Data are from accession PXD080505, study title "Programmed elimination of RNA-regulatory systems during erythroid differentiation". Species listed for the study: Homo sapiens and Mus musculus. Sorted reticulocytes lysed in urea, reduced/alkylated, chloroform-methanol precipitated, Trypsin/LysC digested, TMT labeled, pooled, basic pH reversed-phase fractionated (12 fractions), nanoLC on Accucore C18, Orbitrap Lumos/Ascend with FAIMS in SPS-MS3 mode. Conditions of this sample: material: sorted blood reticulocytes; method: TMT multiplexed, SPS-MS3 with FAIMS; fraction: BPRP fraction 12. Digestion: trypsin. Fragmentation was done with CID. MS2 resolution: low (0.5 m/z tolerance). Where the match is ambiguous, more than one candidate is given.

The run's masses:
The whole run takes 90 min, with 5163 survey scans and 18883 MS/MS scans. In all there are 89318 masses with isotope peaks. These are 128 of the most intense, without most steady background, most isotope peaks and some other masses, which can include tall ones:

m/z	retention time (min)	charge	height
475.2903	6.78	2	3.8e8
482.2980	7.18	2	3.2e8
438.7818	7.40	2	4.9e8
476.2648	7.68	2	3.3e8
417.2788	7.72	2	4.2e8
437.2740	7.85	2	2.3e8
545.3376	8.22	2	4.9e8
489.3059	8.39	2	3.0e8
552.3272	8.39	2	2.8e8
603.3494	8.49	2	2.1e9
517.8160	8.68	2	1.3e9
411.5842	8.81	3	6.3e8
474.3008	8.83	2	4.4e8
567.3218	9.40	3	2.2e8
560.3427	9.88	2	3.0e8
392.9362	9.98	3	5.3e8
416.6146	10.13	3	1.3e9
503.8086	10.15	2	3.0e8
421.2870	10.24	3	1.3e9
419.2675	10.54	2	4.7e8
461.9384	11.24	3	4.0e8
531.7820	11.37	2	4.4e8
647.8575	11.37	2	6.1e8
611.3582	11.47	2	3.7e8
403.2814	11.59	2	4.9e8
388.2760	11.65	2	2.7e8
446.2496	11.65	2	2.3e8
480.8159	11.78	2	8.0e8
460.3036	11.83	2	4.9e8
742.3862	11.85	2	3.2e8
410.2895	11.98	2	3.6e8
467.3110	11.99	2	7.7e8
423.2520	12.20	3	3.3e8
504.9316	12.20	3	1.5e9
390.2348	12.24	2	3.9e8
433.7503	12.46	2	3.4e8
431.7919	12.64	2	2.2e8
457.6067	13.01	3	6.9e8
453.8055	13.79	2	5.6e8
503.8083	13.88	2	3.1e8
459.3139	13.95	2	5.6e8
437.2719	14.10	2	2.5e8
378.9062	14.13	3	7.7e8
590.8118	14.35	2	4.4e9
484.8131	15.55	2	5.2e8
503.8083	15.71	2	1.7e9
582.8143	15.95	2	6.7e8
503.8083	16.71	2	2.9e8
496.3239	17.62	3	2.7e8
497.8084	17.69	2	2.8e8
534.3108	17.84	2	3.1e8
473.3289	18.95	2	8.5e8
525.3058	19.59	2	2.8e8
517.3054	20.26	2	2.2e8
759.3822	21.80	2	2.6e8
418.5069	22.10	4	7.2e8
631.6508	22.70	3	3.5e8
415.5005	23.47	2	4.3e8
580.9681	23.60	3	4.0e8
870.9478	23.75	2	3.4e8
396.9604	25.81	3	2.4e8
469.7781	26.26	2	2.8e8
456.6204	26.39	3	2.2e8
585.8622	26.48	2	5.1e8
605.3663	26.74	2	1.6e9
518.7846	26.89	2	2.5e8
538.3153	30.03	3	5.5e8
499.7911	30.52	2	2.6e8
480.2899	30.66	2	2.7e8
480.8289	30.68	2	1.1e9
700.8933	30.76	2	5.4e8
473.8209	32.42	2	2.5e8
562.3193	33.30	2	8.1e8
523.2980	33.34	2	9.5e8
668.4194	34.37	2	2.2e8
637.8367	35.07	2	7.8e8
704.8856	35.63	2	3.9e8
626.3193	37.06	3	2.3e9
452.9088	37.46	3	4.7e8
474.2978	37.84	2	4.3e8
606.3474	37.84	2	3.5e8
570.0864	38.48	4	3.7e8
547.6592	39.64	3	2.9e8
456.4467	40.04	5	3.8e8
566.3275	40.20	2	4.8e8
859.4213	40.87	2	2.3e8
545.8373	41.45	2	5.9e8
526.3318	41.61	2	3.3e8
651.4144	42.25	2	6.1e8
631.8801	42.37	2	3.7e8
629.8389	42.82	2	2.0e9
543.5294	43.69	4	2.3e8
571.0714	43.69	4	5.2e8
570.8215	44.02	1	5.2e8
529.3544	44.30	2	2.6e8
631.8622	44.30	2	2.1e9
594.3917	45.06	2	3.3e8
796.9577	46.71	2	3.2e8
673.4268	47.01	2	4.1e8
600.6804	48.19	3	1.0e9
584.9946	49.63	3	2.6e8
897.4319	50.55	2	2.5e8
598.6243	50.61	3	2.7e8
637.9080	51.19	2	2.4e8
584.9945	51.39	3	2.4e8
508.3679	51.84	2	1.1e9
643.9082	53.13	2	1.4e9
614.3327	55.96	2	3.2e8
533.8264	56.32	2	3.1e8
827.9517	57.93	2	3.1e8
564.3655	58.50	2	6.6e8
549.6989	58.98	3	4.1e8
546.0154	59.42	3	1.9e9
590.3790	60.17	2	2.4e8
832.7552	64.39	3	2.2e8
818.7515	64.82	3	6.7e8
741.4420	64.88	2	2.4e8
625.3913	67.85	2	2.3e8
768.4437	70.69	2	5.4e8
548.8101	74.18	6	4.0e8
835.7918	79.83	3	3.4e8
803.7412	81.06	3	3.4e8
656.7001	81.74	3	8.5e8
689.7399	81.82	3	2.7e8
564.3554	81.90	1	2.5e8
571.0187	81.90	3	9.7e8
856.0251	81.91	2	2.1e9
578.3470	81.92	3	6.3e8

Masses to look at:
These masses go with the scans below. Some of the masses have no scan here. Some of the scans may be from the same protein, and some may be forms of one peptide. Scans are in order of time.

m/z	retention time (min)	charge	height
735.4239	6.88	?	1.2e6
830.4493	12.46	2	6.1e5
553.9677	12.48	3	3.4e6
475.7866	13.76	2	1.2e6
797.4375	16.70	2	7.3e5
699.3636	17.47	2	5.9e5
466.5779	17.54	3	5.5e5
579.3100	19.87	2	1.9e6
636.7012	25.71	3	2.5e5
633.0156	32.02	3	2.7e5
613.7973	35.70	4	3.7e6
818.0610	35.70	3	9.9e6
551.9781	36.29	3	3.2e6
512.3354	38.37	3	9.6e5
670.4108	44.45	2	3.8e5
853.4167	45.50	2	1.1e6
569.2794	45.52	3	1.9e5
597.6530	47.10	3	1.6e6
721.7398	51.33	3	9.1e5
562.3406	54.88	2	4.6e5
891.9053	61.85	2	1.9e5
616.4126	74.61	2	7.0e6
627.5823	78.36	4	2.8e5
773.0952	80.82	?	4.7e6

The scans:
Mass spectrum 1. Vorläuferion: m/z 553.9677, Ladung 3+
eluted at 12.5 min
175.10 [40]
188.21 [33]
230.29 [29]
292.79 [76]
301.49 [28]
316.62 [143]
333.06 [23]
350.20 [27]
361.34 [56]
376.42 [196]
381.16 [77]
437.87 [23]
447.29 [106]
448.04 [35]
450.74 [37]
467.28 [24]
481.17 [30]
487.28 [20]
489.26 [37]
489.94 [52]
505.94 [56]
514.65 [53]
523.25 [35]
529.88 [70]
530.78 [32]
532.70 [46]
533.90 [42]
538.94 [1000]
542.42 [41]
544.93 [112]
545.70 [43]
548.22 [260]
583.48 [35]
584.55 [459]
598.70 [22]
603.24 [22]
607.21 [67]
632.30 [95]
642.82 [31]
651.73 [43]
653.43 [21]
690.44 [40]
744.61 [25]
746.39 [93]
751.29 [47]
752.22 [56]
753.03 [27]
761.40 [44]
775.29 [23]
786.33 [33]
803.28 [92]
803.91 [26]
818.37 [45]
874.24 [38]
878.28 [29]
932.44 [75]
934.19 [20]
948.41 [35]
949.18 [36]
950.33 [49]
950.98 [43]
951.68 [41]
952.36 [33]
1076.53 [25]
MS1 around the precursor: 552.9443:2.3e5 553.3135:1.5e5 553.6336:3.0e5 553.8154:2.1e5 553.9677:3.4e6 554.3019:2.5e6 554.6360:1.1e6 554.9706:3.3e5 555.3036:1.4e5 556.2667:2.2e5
Hits: {"(tmt)-RMDEISDHAK(tmt)": "99%"}
Source protein: Eukaryotic translation initiation factor 5 (Eif5, P59325)
Peak assignments: {"316.62": "b3++", "376.42": "y1", "437.87": "b5++", "447.29": "y2", "489.26": "a2", "538.94": "b7++", "548.22": "prec-H2O+++", "584.55": "y3", "632.30": "b3", "642.82": "b9++", "761.40": "b4", "786.33": "y5", "1076.53": "b7"}

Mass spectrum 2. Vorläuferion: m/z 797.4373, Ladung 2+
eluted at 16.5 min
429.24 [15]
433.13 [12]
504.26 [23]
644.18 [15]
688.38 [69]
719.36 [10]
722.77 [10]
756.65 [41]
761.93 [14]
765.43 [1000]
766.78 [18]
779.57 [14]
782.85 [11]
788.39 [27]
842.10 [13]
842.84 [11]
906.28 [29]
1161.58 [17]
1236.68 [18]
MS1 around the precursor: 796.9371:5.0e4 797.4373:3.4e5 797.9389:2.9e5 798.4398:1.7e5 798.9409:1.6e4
Hits: {"(tmt)-QASQM(ox)DALAGK(tmt)": "90%"}
Source protein: Atypical chemokine receptor 1 (Ackr1, Q9QUI6)
Peak assignments: {"504.26": "y3", "688.38": "y5", "788.39": "prec-H2O++", "906.28": "b6", "1161.58": "b9"}

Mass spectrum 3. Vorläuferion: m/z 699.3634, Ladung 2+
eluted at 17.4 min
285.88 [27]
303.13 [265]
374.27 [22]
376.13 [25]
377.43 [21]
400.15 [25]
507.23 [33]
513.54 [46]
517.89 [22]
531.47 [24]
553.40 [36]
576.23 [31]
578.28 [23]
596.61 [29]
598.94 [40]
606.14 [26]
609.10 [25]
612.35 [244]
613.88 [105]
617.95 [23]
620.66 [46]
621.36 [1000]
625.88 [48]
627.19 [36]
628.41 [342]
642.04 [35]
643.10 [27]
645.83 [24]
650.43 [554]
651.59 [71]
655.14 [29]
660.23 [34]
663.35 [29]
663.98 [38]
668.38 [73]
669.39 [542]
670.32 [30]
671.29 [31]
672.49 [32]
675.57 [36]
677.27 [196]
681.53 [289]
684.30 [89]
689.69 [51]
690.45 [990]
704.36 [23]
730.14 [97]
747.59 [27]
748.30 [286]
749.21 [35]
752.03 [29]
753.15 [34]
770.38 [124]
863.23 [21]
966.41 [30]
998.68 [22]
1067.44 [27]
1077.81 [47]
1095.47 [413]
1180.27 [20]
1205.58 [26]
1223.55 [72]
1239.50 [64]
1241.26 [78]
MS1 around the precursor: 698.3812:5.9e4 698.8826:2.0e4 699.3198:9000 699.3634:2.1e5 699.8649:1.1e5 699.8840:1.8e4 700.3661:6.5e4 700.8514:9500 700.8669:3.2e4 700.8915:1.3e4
Hits: {"(tmt)-GIIDSTAGEQR and a sodium ion in place of a proton (+21.982 Da), position not fixed by the fragments": "90%"}
Source protein: Plasma membrane calcium-transporting ATPase 4 (Atp2b4, Q6Q477)
Peak assignments: {"303.13": "y2", "400.15": "b2", "650.43": "b4", "651.59": "b4 isotope", "690.45": "prec-H2O++", "748.30": "y7", "749.21": "y7 isotope", "966.41": "b8", "1095.47": "b9", "1205.58": "b10-H2O", "1223.55": "b10"}

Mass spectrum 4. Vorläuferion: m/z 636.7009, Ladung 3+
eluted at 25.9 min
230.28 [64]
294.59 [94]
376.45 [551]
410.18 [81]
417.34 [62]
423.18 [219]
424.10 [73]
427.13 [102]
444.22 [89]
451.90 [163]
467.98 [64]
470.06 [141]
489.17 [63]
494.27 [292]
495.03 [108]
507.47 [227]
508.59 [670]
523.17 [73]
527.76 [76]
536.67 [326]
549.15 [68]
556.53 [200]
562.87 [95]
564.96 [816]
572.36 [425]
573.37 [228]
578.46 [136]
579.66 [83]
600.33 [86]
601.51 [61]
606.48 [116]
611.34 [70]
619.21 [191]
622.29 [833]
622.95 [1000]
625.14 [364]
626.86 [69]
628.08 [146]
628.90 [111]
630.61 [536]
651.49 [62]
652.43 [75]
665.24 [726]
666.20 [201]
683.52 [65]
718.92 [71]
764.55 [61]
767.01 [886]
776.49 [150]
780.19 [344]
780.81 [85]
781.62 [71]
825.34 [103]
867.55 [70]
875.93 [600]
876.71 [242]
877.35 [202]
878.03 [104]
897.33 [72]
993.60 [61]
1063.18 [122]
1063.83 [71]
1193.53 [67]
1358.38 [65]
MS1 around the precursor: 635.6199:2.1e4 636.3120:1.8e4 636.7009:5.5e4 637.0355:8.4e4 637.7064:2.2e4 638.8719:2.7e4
Hits: {"(tmt)-K(tmt)EEGIIDSSDK(tmt)": "99%"}
Source protein: Eukaryotic translation initiation factor 5 (Eif5, P59325)
Peak assignments: {"294.59": "b1++", "376.45": "y1", "423.18": "b3++", "451.90": "b4++", "508.59": "b5++", "523.17": "y8-H2O++", "564.96": "b6++", "578.46": "y3", "622.29": "b7++", "630.61": "prec-H2O+++", "652.43": "y10-H2O++", "665.24": "y4", "666.20": "y4 isotope", "767.01": "b10++", "780.19": "y5"}

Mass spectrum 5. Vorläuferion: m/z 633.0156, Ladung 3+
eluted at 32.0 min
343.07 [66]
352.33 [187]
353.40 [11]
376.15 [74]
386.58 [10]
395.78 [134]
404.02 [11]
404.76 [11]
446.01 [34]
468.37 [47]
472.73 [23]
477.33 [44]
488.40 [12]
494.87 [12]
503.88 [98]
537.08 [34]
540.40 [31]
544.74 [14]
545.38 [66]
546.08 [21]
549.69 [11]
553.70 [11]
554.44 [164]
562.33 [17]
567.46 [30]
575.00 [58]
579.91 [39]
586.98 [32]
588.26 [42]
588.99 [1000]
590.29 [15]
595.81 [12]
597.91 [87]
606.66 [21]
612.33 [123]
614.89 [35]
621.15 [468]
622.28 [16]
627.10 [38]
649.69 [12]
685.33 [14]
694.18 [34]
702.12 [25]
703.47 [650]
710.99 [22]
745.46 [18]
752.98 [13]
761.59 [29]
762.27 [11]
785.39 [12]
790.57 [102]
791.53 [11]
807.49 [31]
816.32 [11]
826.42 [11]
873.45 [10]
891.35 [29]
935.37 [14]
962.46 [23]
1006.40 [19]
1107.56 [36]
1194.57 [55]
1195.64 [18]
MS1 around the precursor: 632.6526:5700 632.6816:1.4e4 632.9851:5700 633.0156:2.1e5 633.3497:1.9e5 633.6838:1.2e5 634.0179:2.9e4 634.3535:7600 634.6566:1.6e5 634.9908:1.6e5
Hits: {"(tmt)-EAYTLQATSPETK(tmt)": "99%"}
Source protein: Rho guanine nucleotide exchange factor 40 (Arhgef40, Q3UPH7)
Peak assignments: {"352.33": "y4++", "376.15": "y1", "395.78": "y5++", "468.37": "b6++", "477.33": "y2", "503.88": "b7++", "554.44": "b8++", "588.26": "y3-H2O", "588.99": "b9-H2O++", "597.91": "b9++", "627.10": "prec-H2O+++", "694.18": "b4", "703.47": "y4", "710.99": "b11++", "790.57": "y5", "791.53": "y5 isotope", "807.49": "b5", "891.35": "y6", "962.46": "y7", "1107.56": "b8", "1194.57": "b9", "1195.64": "b9 isotope"}

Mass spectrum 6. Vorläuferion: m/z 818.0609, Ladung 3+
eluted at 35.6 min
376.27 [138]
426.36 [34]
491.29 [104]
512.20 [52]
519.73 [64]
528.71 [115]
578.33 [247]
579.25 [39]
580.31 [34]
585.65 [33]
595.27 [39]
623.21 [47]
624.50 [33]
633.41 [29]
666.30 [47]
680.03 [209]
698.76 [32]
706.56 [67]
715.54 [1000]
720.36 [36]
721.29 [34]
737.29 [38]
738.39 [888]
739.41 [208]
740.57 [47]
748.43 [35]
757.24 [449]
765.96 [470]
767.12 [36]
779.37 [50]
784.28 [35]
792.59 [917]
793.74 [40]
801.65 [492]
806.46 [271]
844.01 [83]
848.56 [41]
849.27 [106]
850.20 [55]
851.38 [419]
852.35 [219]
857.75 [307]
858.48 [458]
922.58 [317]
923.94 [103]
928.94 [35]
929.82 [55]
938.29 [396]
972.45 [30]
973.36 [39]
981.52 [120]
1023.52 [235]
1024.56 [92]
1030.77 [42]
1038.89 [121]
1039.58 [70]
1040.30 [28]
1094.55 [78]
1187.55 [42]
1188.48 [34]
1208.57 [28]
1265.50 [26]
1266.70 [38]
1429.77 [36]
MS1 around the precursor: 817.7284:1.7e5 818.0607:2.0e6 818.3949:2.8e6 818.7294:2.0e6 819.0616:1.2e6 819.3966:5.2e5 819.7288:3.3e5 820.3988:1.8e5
Hits: {"(tmt)-HLDAC(cam)ETMGNATAIC(cam)SDK(tmt)": "99%"}
Source protein: Plasma membrane calcium-transporting ATPase 4 (Atp2b4, Q6Q477) (or a close relative)
Peak assignments: {"376.27": "y1", "426.36": "y5++", "491.29": "y2", "528.71": "b7++", "578.33": "y3", "579.25": "y3 isotope", "595.27": "b3", "633.41": "y10++", "666.30": "b4", "680.03": "b10++", "698.76": "y11++", "715.54": "b11++", "720.36": "y4-H2O", "738.39": "y4", "739.41": "y4 isotope", "765.96": "b12++", "792.59": "b13-H2O++", "801.65": "b13++", "849.27": "b14-H2O++ or b14-NH3++", "851.38": "y5", "852.35": "y5 isotope", "857.75": "b14++", "922.58": "y6", "938.29": "b15++", "972.45": "b16-H2O++", "981.52": "b16++", "1023.52": "y7", "1024.56": "y7 isotope", "1038.89": "b17++", "1094.55": "y8", "1187.55": "b8", "1188.48": "b8 isotope", "1208.57": "y9", "1265.50": "y10", "1429.77": "b11"}

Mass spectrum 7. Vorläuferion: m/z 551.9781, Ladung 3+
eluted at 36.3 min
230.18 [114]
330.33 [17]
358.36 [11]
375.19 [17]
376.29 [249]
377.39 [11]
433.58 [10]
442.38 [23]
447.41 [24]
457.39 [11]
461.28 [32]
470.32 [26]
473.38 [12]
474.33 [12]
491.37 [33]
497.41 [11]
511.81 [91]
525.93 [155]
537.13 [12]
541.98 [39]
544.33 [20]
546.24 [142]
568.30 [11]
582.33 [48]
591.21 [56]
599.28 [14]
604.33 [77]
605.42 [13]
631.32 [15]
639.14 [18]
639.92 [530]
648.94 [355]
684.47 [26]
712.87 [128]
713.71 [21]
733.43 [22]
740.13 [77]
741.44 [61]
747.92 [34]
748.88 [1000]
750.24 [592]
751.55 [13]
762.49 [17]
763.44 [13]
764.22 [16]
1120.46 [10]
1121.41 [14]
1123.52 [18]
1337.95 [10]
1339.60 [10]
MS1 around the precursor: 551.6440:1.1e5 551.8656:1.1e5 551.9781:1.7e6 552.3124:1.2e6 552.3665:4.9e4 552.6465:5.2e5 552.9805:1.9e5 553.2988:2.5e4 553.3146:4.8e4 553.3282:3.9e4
Hits: {"(tmt)-GAVSVQQELDK(tmt) and a sodium ion in place of a proton (+21.982 Da), position not fixed by the fragments": "90%"}
Source protein: a variant or close relative of Methionine aminopeptidase 2 (Metap2, O08663)
Peak assignments: {"376.29": "y1", "377.39": "y1 isotope", "442.38": "y5++", "491.37": "y2", "525.93": "b8++", "546.24": "prec-H2O+++", "582.33": "b9++", "604.33": "y3", "605.42": "y3 isotope", "639.92": "b10++", "648.94": "y9++", "684.47": "y10++"}

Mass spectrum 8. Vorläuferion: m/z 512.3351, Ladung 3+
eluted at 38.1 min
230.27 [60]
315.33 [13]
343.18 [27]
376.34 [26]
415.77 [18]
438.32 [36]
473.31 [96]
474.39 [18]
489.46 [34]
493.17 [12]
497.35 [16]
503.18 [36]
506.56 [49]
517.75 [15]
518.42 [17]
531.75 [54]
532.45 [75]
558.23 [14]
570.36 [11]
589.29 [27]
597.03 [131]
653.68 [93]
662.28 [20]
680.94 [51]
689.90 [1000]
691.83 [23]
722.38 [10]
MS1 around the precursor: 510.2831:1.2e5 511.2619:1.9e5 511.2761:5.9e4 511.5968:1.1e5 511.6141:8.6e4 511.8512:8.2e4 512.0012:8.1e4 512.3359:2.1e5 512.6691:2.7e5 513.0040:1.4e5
Hits: {"(tmt)-LSQFK(tmt)PK(tmt)": "99%"}
Source protein: Gem-associated protein 5 (Gemin5, Q8BX17)
Peak assignments: {"343.18": "b1", "376.34": "y1", "473.31": "y2", "474.39": "y2 isotope", "489.46": "y4++", "506.56": "prec-H2O+++", "531.75": "b5++", "597.03": "y6++"}

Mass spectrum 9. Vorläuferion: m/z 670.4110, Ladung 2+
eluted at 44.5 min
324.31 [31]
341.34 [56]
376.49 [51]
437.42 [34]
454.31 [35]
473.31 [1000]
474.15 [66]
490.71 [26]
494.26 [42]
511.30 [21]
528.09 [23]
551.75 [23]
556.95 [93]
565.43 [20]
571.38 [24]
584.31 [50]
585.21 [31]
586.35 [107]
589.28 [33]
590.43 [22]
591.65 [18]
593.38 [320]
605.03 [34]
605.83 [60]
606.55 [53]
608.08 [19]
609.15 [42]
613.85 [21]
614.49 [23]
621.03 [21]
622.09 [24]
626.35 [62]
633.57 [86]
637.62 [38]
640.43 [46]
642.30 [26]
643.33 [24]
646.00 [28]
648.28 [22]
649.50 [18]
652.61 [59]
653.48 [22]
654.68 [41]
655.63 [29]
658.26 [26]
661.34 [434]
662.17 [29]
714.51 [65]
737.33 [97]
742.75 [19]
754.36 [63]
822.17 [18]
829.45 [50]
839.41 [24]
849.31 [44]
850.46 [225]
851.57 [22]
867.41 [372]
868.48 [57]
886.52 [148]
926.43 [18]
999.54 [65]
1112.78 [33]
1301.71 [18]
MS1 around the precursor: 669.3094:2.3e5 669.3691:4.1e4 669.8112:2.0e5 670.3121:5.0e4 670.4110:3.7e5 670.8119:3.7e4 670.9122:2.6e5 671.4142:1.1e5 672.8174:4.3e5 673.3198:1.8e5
Hits: {"QVLLGDQIPK(tmt)": "99%"}
Source protein: Proteasome subunit beta type-6 (Psmb6, Q60692)
Peak assignments: {"324.31": "b3-NH3", "341.34": "b3", "454.31": "b4", "473.31": "y2", "474.15": "y2 isotope", "494.26": "b5-NH3", "511.30": "b5", "556.95": "y8++", "586.35": "y3", "626.35": "b6", "661.34": "prec-H2O++", "714.51": "y4", "737.33": "b7-NH3", "754.36": "b7", "829.45": "y5", "850.46": "b8-NH3", "851.57": "b8-NH3 isotope", "867.41": "b8", "886.52": "y6", "999.54": "y7", "1112.78": "y8"}

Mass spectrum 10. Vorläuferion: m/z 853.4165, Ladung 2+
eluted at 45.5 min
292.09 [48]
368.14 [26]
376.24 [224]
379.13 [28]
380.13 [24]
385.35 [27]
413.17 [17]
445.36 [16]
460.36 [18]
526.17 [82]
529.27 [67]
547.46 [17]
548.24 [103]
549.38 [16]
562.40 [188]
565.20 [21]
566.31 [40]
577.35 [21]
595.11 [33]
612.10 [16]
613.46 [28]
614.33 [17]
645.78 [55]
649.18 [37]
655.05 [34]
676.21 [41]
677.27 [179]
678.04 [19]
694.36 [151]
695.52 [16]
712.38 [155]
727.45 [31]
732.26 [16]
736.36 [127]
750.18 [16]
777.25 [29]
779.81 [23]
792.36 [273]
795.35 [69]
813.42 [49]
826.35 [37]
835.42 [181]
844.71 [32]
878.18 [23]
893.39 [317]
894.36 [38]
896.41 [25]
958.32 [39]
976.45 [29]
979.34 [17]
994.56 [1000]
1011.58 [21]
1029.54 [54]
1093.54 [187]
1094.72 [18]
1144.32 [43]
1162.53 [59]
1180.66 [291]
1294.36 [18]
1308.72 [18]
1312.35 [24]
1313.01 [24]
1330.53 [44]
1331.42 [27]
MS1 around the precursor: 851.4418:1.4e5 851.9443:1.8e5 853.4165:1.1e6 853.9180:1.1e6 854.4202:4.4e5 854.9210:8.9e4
Hits: {"FSYQSVTTDDWK(tmt)": "99%"}
Source protein: Leukotriene A-4 hydrolase (Lta4h, P24527)
Peak assignments: {"376.24": "y1", "526.17": "b4", "562.40": "y2", "595.11": "b5-H2O", "655.05": "y9++", "677.27": "y3", "694.36": "b6-H2O", "695.52": "b6-H2O isotope", "712.38": "b6", "736.36": "y10++", "779.81": "y11++", "792.36": "y4", "795.35": "b7-H2O", "813.42": "b7", "893.39": "y5", "894.36": "y5 isotope", "896.41": "b8-H2O", "976.45": "y6-H2O", "994.56": "y6", "1011.58": "b9-H2O", "1029.54": "b9", "1093.54": "y7", "1094.72": "y7 isotope", "1144.32": "b10", "1162.53": "y8-H2O", "1180.66": "y8", "1330.53": "b11", "1331.42": "b11 isotope"}

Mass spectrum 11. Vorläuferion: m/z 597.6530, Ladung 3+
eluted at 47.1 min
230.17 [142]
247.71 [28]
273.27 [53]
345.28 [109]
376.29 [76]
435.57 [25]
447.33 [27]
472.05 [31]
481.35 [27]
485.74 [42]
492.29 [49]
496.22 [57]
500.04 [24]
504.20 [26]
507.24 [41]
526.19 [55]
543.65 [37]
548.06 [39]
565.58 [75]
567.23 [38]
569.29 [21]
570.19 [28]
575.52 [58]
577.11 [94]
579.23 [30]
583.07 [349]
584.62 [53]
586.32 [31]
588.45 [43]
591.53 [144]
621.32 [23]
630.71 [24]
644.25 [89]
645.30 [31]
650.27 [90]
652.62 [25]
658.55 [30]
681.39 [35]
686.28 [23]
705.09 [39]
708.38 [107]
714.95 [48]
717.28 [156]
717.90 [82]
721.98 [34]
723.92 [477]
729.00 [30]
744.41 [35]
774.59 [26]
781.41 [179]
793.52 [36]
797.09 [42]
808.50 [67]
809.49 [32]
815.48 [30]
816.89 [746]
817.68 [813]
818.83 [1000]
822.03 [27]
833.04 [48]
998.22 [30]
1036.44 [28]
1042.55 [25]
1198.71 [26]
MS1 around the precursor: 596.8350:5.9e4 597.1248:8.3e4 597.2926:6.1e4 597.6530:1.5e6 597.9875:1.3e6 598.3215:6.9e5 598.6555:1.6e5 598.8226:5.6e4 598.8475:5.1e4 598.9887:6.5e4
Hits: unassigned

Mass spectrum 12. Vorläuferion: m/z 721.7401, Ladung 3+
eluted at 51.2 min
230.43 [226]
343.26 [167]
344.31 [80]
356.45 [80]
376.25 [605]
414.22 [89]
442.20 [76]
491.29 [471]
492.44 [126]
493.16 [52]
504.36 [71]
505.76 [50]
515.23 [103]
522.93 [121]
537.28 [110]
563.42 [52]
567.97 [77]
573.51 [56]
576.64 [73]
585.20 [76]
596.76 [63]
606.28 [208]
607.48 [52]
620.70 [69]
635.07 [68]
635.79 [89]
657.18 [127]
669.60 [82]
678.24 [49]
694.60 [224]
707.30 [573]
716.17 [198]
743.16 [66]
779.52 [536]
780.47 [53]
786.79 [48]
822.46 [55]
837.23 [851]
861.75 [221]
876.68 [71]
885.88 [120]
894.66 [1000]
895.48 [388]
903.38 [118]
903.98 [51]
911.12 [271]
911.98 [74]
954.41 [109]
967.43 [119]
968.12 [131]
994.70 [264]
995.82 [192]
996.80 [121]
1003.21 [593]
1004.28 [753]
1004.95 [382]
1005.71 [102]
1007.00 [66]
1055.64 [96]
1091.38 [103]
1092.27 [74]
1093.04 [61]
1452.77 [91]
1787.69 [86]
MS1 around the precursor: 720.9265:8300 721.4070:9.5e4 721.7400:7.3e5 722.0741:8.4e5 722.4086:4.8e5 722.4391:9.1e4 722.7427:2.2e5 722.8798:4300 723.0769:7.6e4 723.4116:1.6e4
Hits: {"(tmt)-LVIRPYTPVSSDDDK(tmt)": "99%"}
Source protein: NADH-cytochrome b5 reductase 3 (Cyb5r3, Q9DCN2)
Peak assignments: {"343.26": "b1", "356.45": "b4++", "376.25": "y1", "442.20": "b2", "491.29": "y2", "492.44": "y2 isotope", "596.76": "y9++", "606.28": "y3", "635.07": "b9++", "669.60": "b10-H2O++ or y10-H2O++", "779.52": "b12++", "837.23": "b13++", "861.75": "y13++", "885.88": "b14-H2O++ or b14-NH3++", "894.66": "b14++", "911.12": "y14++", "1055.64": "b7-NH3", "1452.77": "y11"}

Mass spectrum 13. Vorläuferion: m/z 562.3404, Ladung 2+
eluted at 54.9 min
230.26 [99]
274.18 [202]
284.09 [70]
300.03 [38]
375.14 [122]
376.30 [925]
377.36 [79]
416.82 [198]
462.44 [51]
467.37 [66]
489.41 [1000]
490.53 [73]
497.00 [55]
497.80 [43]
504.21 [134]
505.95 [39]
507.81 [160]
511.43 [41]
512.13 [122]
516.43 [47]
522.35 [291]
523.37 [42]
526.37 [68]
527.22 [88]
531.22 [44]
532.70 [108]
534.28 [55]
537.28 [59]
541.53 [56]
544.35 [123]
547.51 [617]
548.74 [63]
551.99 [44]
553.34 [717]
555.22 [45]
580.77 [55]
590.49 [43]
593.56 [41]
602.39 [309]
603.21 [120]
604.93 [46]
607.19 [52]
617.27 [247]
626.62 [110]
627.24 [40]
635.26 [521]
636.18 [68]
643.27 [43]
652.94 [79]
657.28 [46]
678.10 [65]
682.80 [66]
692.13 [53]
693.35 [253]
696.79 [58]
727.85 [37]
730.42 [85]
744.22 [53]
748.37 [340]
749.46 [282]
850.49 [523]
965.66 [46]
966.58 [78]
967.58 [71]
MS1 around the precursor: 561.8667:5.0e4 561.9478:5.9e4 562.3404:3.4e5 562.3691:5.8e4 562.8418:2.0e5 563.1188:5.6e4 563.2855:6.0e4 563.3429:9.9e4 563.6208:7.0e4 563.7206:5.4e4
Hits: {"LC(cam)TFILK(tmt)": "99%"}
Source protein: Eukaryotic translation initiation factor 5 (Eif5, P59325)
Peak assignments: {"274.18": "b2", "375.14": "b3", "376.30": "y1", "377.36": "y1 isotope", "416.82": "y5-H2O++", "489.41": "y2", "490.53": "y2 isotope", "504.21": "b4-H2O", "522.35": "b4", "523.37": "b4 isotope", "553.34": "prec-H2O++", "602.39": "y3", "603.21": "y3 isotope", "617.27": "b5-H2O", "635.26": "b5", "636.18": "b5 isotope", "730.42": "b6-H2O", "748.37": "b6", "749.46": "y4", "850.49": "y5"}

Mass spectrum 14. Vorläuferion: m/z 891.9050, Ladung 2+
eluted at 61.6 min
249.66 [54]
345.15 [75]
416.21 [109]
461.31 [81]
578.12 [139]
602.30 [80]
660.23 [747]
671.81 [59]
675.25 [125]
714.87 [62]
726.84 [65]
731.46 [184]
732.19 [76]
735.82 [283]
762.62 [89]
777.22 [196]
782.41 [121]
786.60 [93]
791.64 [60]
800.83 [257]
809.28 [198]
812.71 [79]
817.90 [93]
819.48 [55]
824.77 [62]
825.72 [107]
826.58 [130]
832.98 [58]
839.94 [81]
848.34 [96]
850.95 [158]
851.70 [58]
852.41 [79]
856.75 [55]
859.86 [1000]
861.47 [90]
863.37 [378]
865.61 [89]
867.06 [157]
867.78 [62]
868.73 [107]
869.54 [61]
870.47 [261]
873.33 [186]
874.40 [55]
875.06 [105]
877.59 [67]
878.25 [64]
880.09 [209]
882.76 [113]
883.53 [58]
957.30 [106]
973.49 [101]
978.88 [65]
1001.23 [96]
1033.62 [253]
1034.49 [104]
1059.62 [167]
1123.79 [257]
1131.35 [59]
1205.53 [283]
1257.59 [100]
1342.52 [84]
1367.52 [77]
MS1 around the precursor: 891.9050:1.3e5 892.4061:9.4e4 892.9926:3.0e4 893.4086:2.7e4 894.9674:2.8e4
Hits: {"(tmt)-ADEDPIMGFHQM(ox)F": "99%"}
Source protein: Nuclear transport factor 2 (Nutf2, P61971)
Peak assignments: {"416.21": "b2", "578.12": "y4", "660.23": "b4", "671.81": "b10++", "735.82": "b11++", "782.41": "y6", "852.41": "b6-H2O", "870.47": "b6", "882.76": "prec-H2O++", "973.49": "a7", "1205.53": "b9", "1342.52": "b10", "1367.52": "y11"}

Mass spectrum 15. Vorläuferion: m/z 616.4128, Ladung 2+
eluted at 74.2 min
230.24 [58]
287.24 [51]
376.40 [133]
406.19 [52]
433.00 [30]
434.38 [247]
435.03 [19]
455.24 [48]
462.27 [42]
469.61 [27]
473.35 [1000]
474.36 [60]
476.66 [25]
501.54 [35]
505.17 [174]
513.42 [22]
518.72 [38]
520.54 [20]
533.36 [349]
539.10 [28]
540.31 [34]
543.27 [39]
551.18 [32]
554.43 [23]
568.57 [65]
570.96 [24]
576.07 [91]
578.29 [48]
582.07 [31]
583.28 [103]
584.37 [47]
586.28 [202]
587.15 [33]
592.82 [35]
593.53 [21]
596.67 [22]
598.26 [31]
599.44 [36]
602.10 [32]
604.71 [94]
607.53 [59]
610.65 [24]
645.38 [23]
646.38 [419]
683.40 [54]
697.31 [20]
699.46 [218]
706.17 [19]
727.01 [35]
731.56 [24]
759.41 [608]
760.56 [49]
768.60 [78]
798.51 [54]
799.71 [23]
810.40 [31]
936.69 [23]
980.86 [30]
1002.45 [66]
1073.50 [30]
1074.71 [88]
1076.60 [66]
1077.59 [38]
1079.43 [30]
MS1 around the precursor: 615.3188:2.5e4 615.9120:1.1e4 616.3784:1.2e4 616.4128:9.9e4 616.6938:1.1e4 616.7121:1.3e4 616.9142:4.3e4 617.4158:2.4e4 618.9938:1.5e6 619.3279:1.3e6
Hits: {"(tmt)-GFVLLPK(tmt)": "99%"}
Source protein: Coronin-7 (Coro7, Q9D2V7)
Peak assignments: {"287.24": "b1", "376.40": "y1", "406.19": "a2", "434.38": "b2", "455.24": "y2-H2O", "473.35": "y2", "474.36": "y2 isotope", "505.17": "a3", "533.36": "b3", "586.28": "y3", "587.15": "y3 isotope", "646.38": "b4", "699.46": "y4", "759.41": "b5", "760.56": "b5 isotope", "798.51": "y5", "799.71": "y5 isotope"}

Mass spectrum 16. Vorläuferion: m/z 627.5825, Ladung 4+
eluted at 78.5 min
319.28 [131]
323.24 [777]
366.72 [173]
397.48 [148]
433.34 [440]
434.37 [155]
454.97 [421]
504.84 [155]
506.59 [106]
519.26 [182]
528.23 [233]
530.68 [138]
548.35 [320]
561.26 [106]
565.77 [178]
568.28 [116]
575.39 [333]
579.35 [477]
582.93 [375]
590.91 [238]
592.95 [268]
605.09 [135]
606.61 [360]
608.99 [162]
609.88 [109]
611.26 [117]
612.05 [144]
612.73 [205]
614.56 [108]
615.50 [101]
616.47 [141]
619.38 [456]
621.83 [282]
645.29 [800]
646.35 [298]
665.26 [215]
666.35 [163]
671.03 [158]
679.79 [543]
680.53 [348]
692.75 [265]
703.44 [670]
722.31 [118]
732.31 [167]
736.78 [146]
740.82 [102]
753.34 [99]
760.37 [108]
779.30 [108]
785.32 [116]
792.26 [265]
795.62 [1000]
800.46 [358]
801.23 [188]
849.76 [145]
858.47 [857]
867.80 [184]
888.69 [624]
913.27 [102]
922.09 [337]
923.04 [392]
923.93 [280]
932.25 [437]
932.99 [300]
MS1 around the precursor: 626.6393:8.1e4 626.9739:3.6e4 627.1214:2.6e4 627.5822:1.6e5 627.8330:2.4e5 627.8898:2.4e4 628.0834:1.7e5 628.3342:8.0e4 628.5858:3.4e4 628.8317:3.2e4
Hits: not identified

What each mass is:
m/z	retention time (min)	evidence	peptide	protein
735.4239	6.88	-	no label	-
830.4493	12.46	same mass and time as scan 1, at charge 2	(tmt)-RMDEISDHAK(tmt)	Eif5
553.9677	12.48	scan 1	(tmt)-RMDEISDHAK(tmt)	Eif5
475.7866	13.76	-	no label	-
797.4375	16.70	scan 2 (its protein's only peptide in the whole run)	(tmt)-QASQM(ox)DALAGK(tmt)	Ackr1 (rests on one peptide)
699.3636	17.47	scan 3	(tmt)-GIIDSTAGEQR plus a sodium ion in place of a proton (+21.982 Da), site not determined	Atp2b4
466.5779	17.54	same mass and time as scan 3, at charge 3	(tmt)-GIIDSTAGEQR plus a sodium ion in place of a proton (+21.982 Da), site not determined	Atp2b4
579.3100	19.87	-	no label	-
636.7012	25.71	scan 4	(tmt)-K(tmt)EEGIIDSSDK(tmt)	Eif5
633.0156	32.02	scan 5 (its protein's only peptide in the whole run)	(tmt)-EAYTLQATSPETK(tmt)	Arhgef40 (rests on one peptide)
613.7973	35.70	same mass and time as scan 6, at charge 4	(tmt)-HLDAC(cam)ETMGNATAIC(cam)SDK(tmt)	Atp2b4 (or a close relative)
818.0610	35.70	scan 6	(tmt)-HLDAC(cam)ETMGNATAIC(cam)SDK(tmt)	Atp2b4 (or a close relative)
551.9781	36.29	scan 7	(tmt)-GAVSVQQELDK(tmt) with a sodium ion in place of a proton (+21.982 Da) (unlocalised)	a variant or close relative of Metap2
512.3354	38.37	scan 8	(tmt)-LSQFK(tmt)PK(tmt)	Gemin5
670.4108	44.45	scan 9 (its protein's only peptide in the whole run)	QVLLGDQIPK(tmt)	Psmb6 (rests on one peptide)
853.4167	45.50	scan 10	FSYQSVTTDDWK(tmt)	Lta4h
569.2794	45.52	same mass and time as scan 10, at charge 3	FSYQSVTTDDWK(tmt)	Lta4h
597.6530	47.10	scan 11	no label	-
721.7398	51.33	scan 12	(tmt)-LVIRPYTPVSSDDDK(tmt)	Cyb5r3
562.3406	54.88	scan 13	LC(cam)TFILK(tmt)	Eif5
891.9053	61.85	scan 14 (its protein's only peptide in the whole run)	(tmt)-ADEDPIMGFHQM(ox)F	Nutf2 (rests on one peptide)
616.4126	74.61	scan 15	(tmt)-GFVLLPK(tmt)	Coro7
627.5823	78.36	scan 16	no label	-
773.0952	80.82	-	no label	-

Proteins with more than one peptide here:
- Scans 1, 4 and 13: 3 peptides of Eukaryotic translation initiation factor 5 (Eif5, P59325). These scans cover residues 137-143, 213-222 and 249-259 of its 429 residues.
- Scans 3 and 6: 2 peptides of Plasma membrane calcium-transporting ATPase 4 (Atp2b4, Q6Q477). These scans cover residues 450-467 and 768-778 of its 1205 residues. 1 of the peptides could also come from a close relative.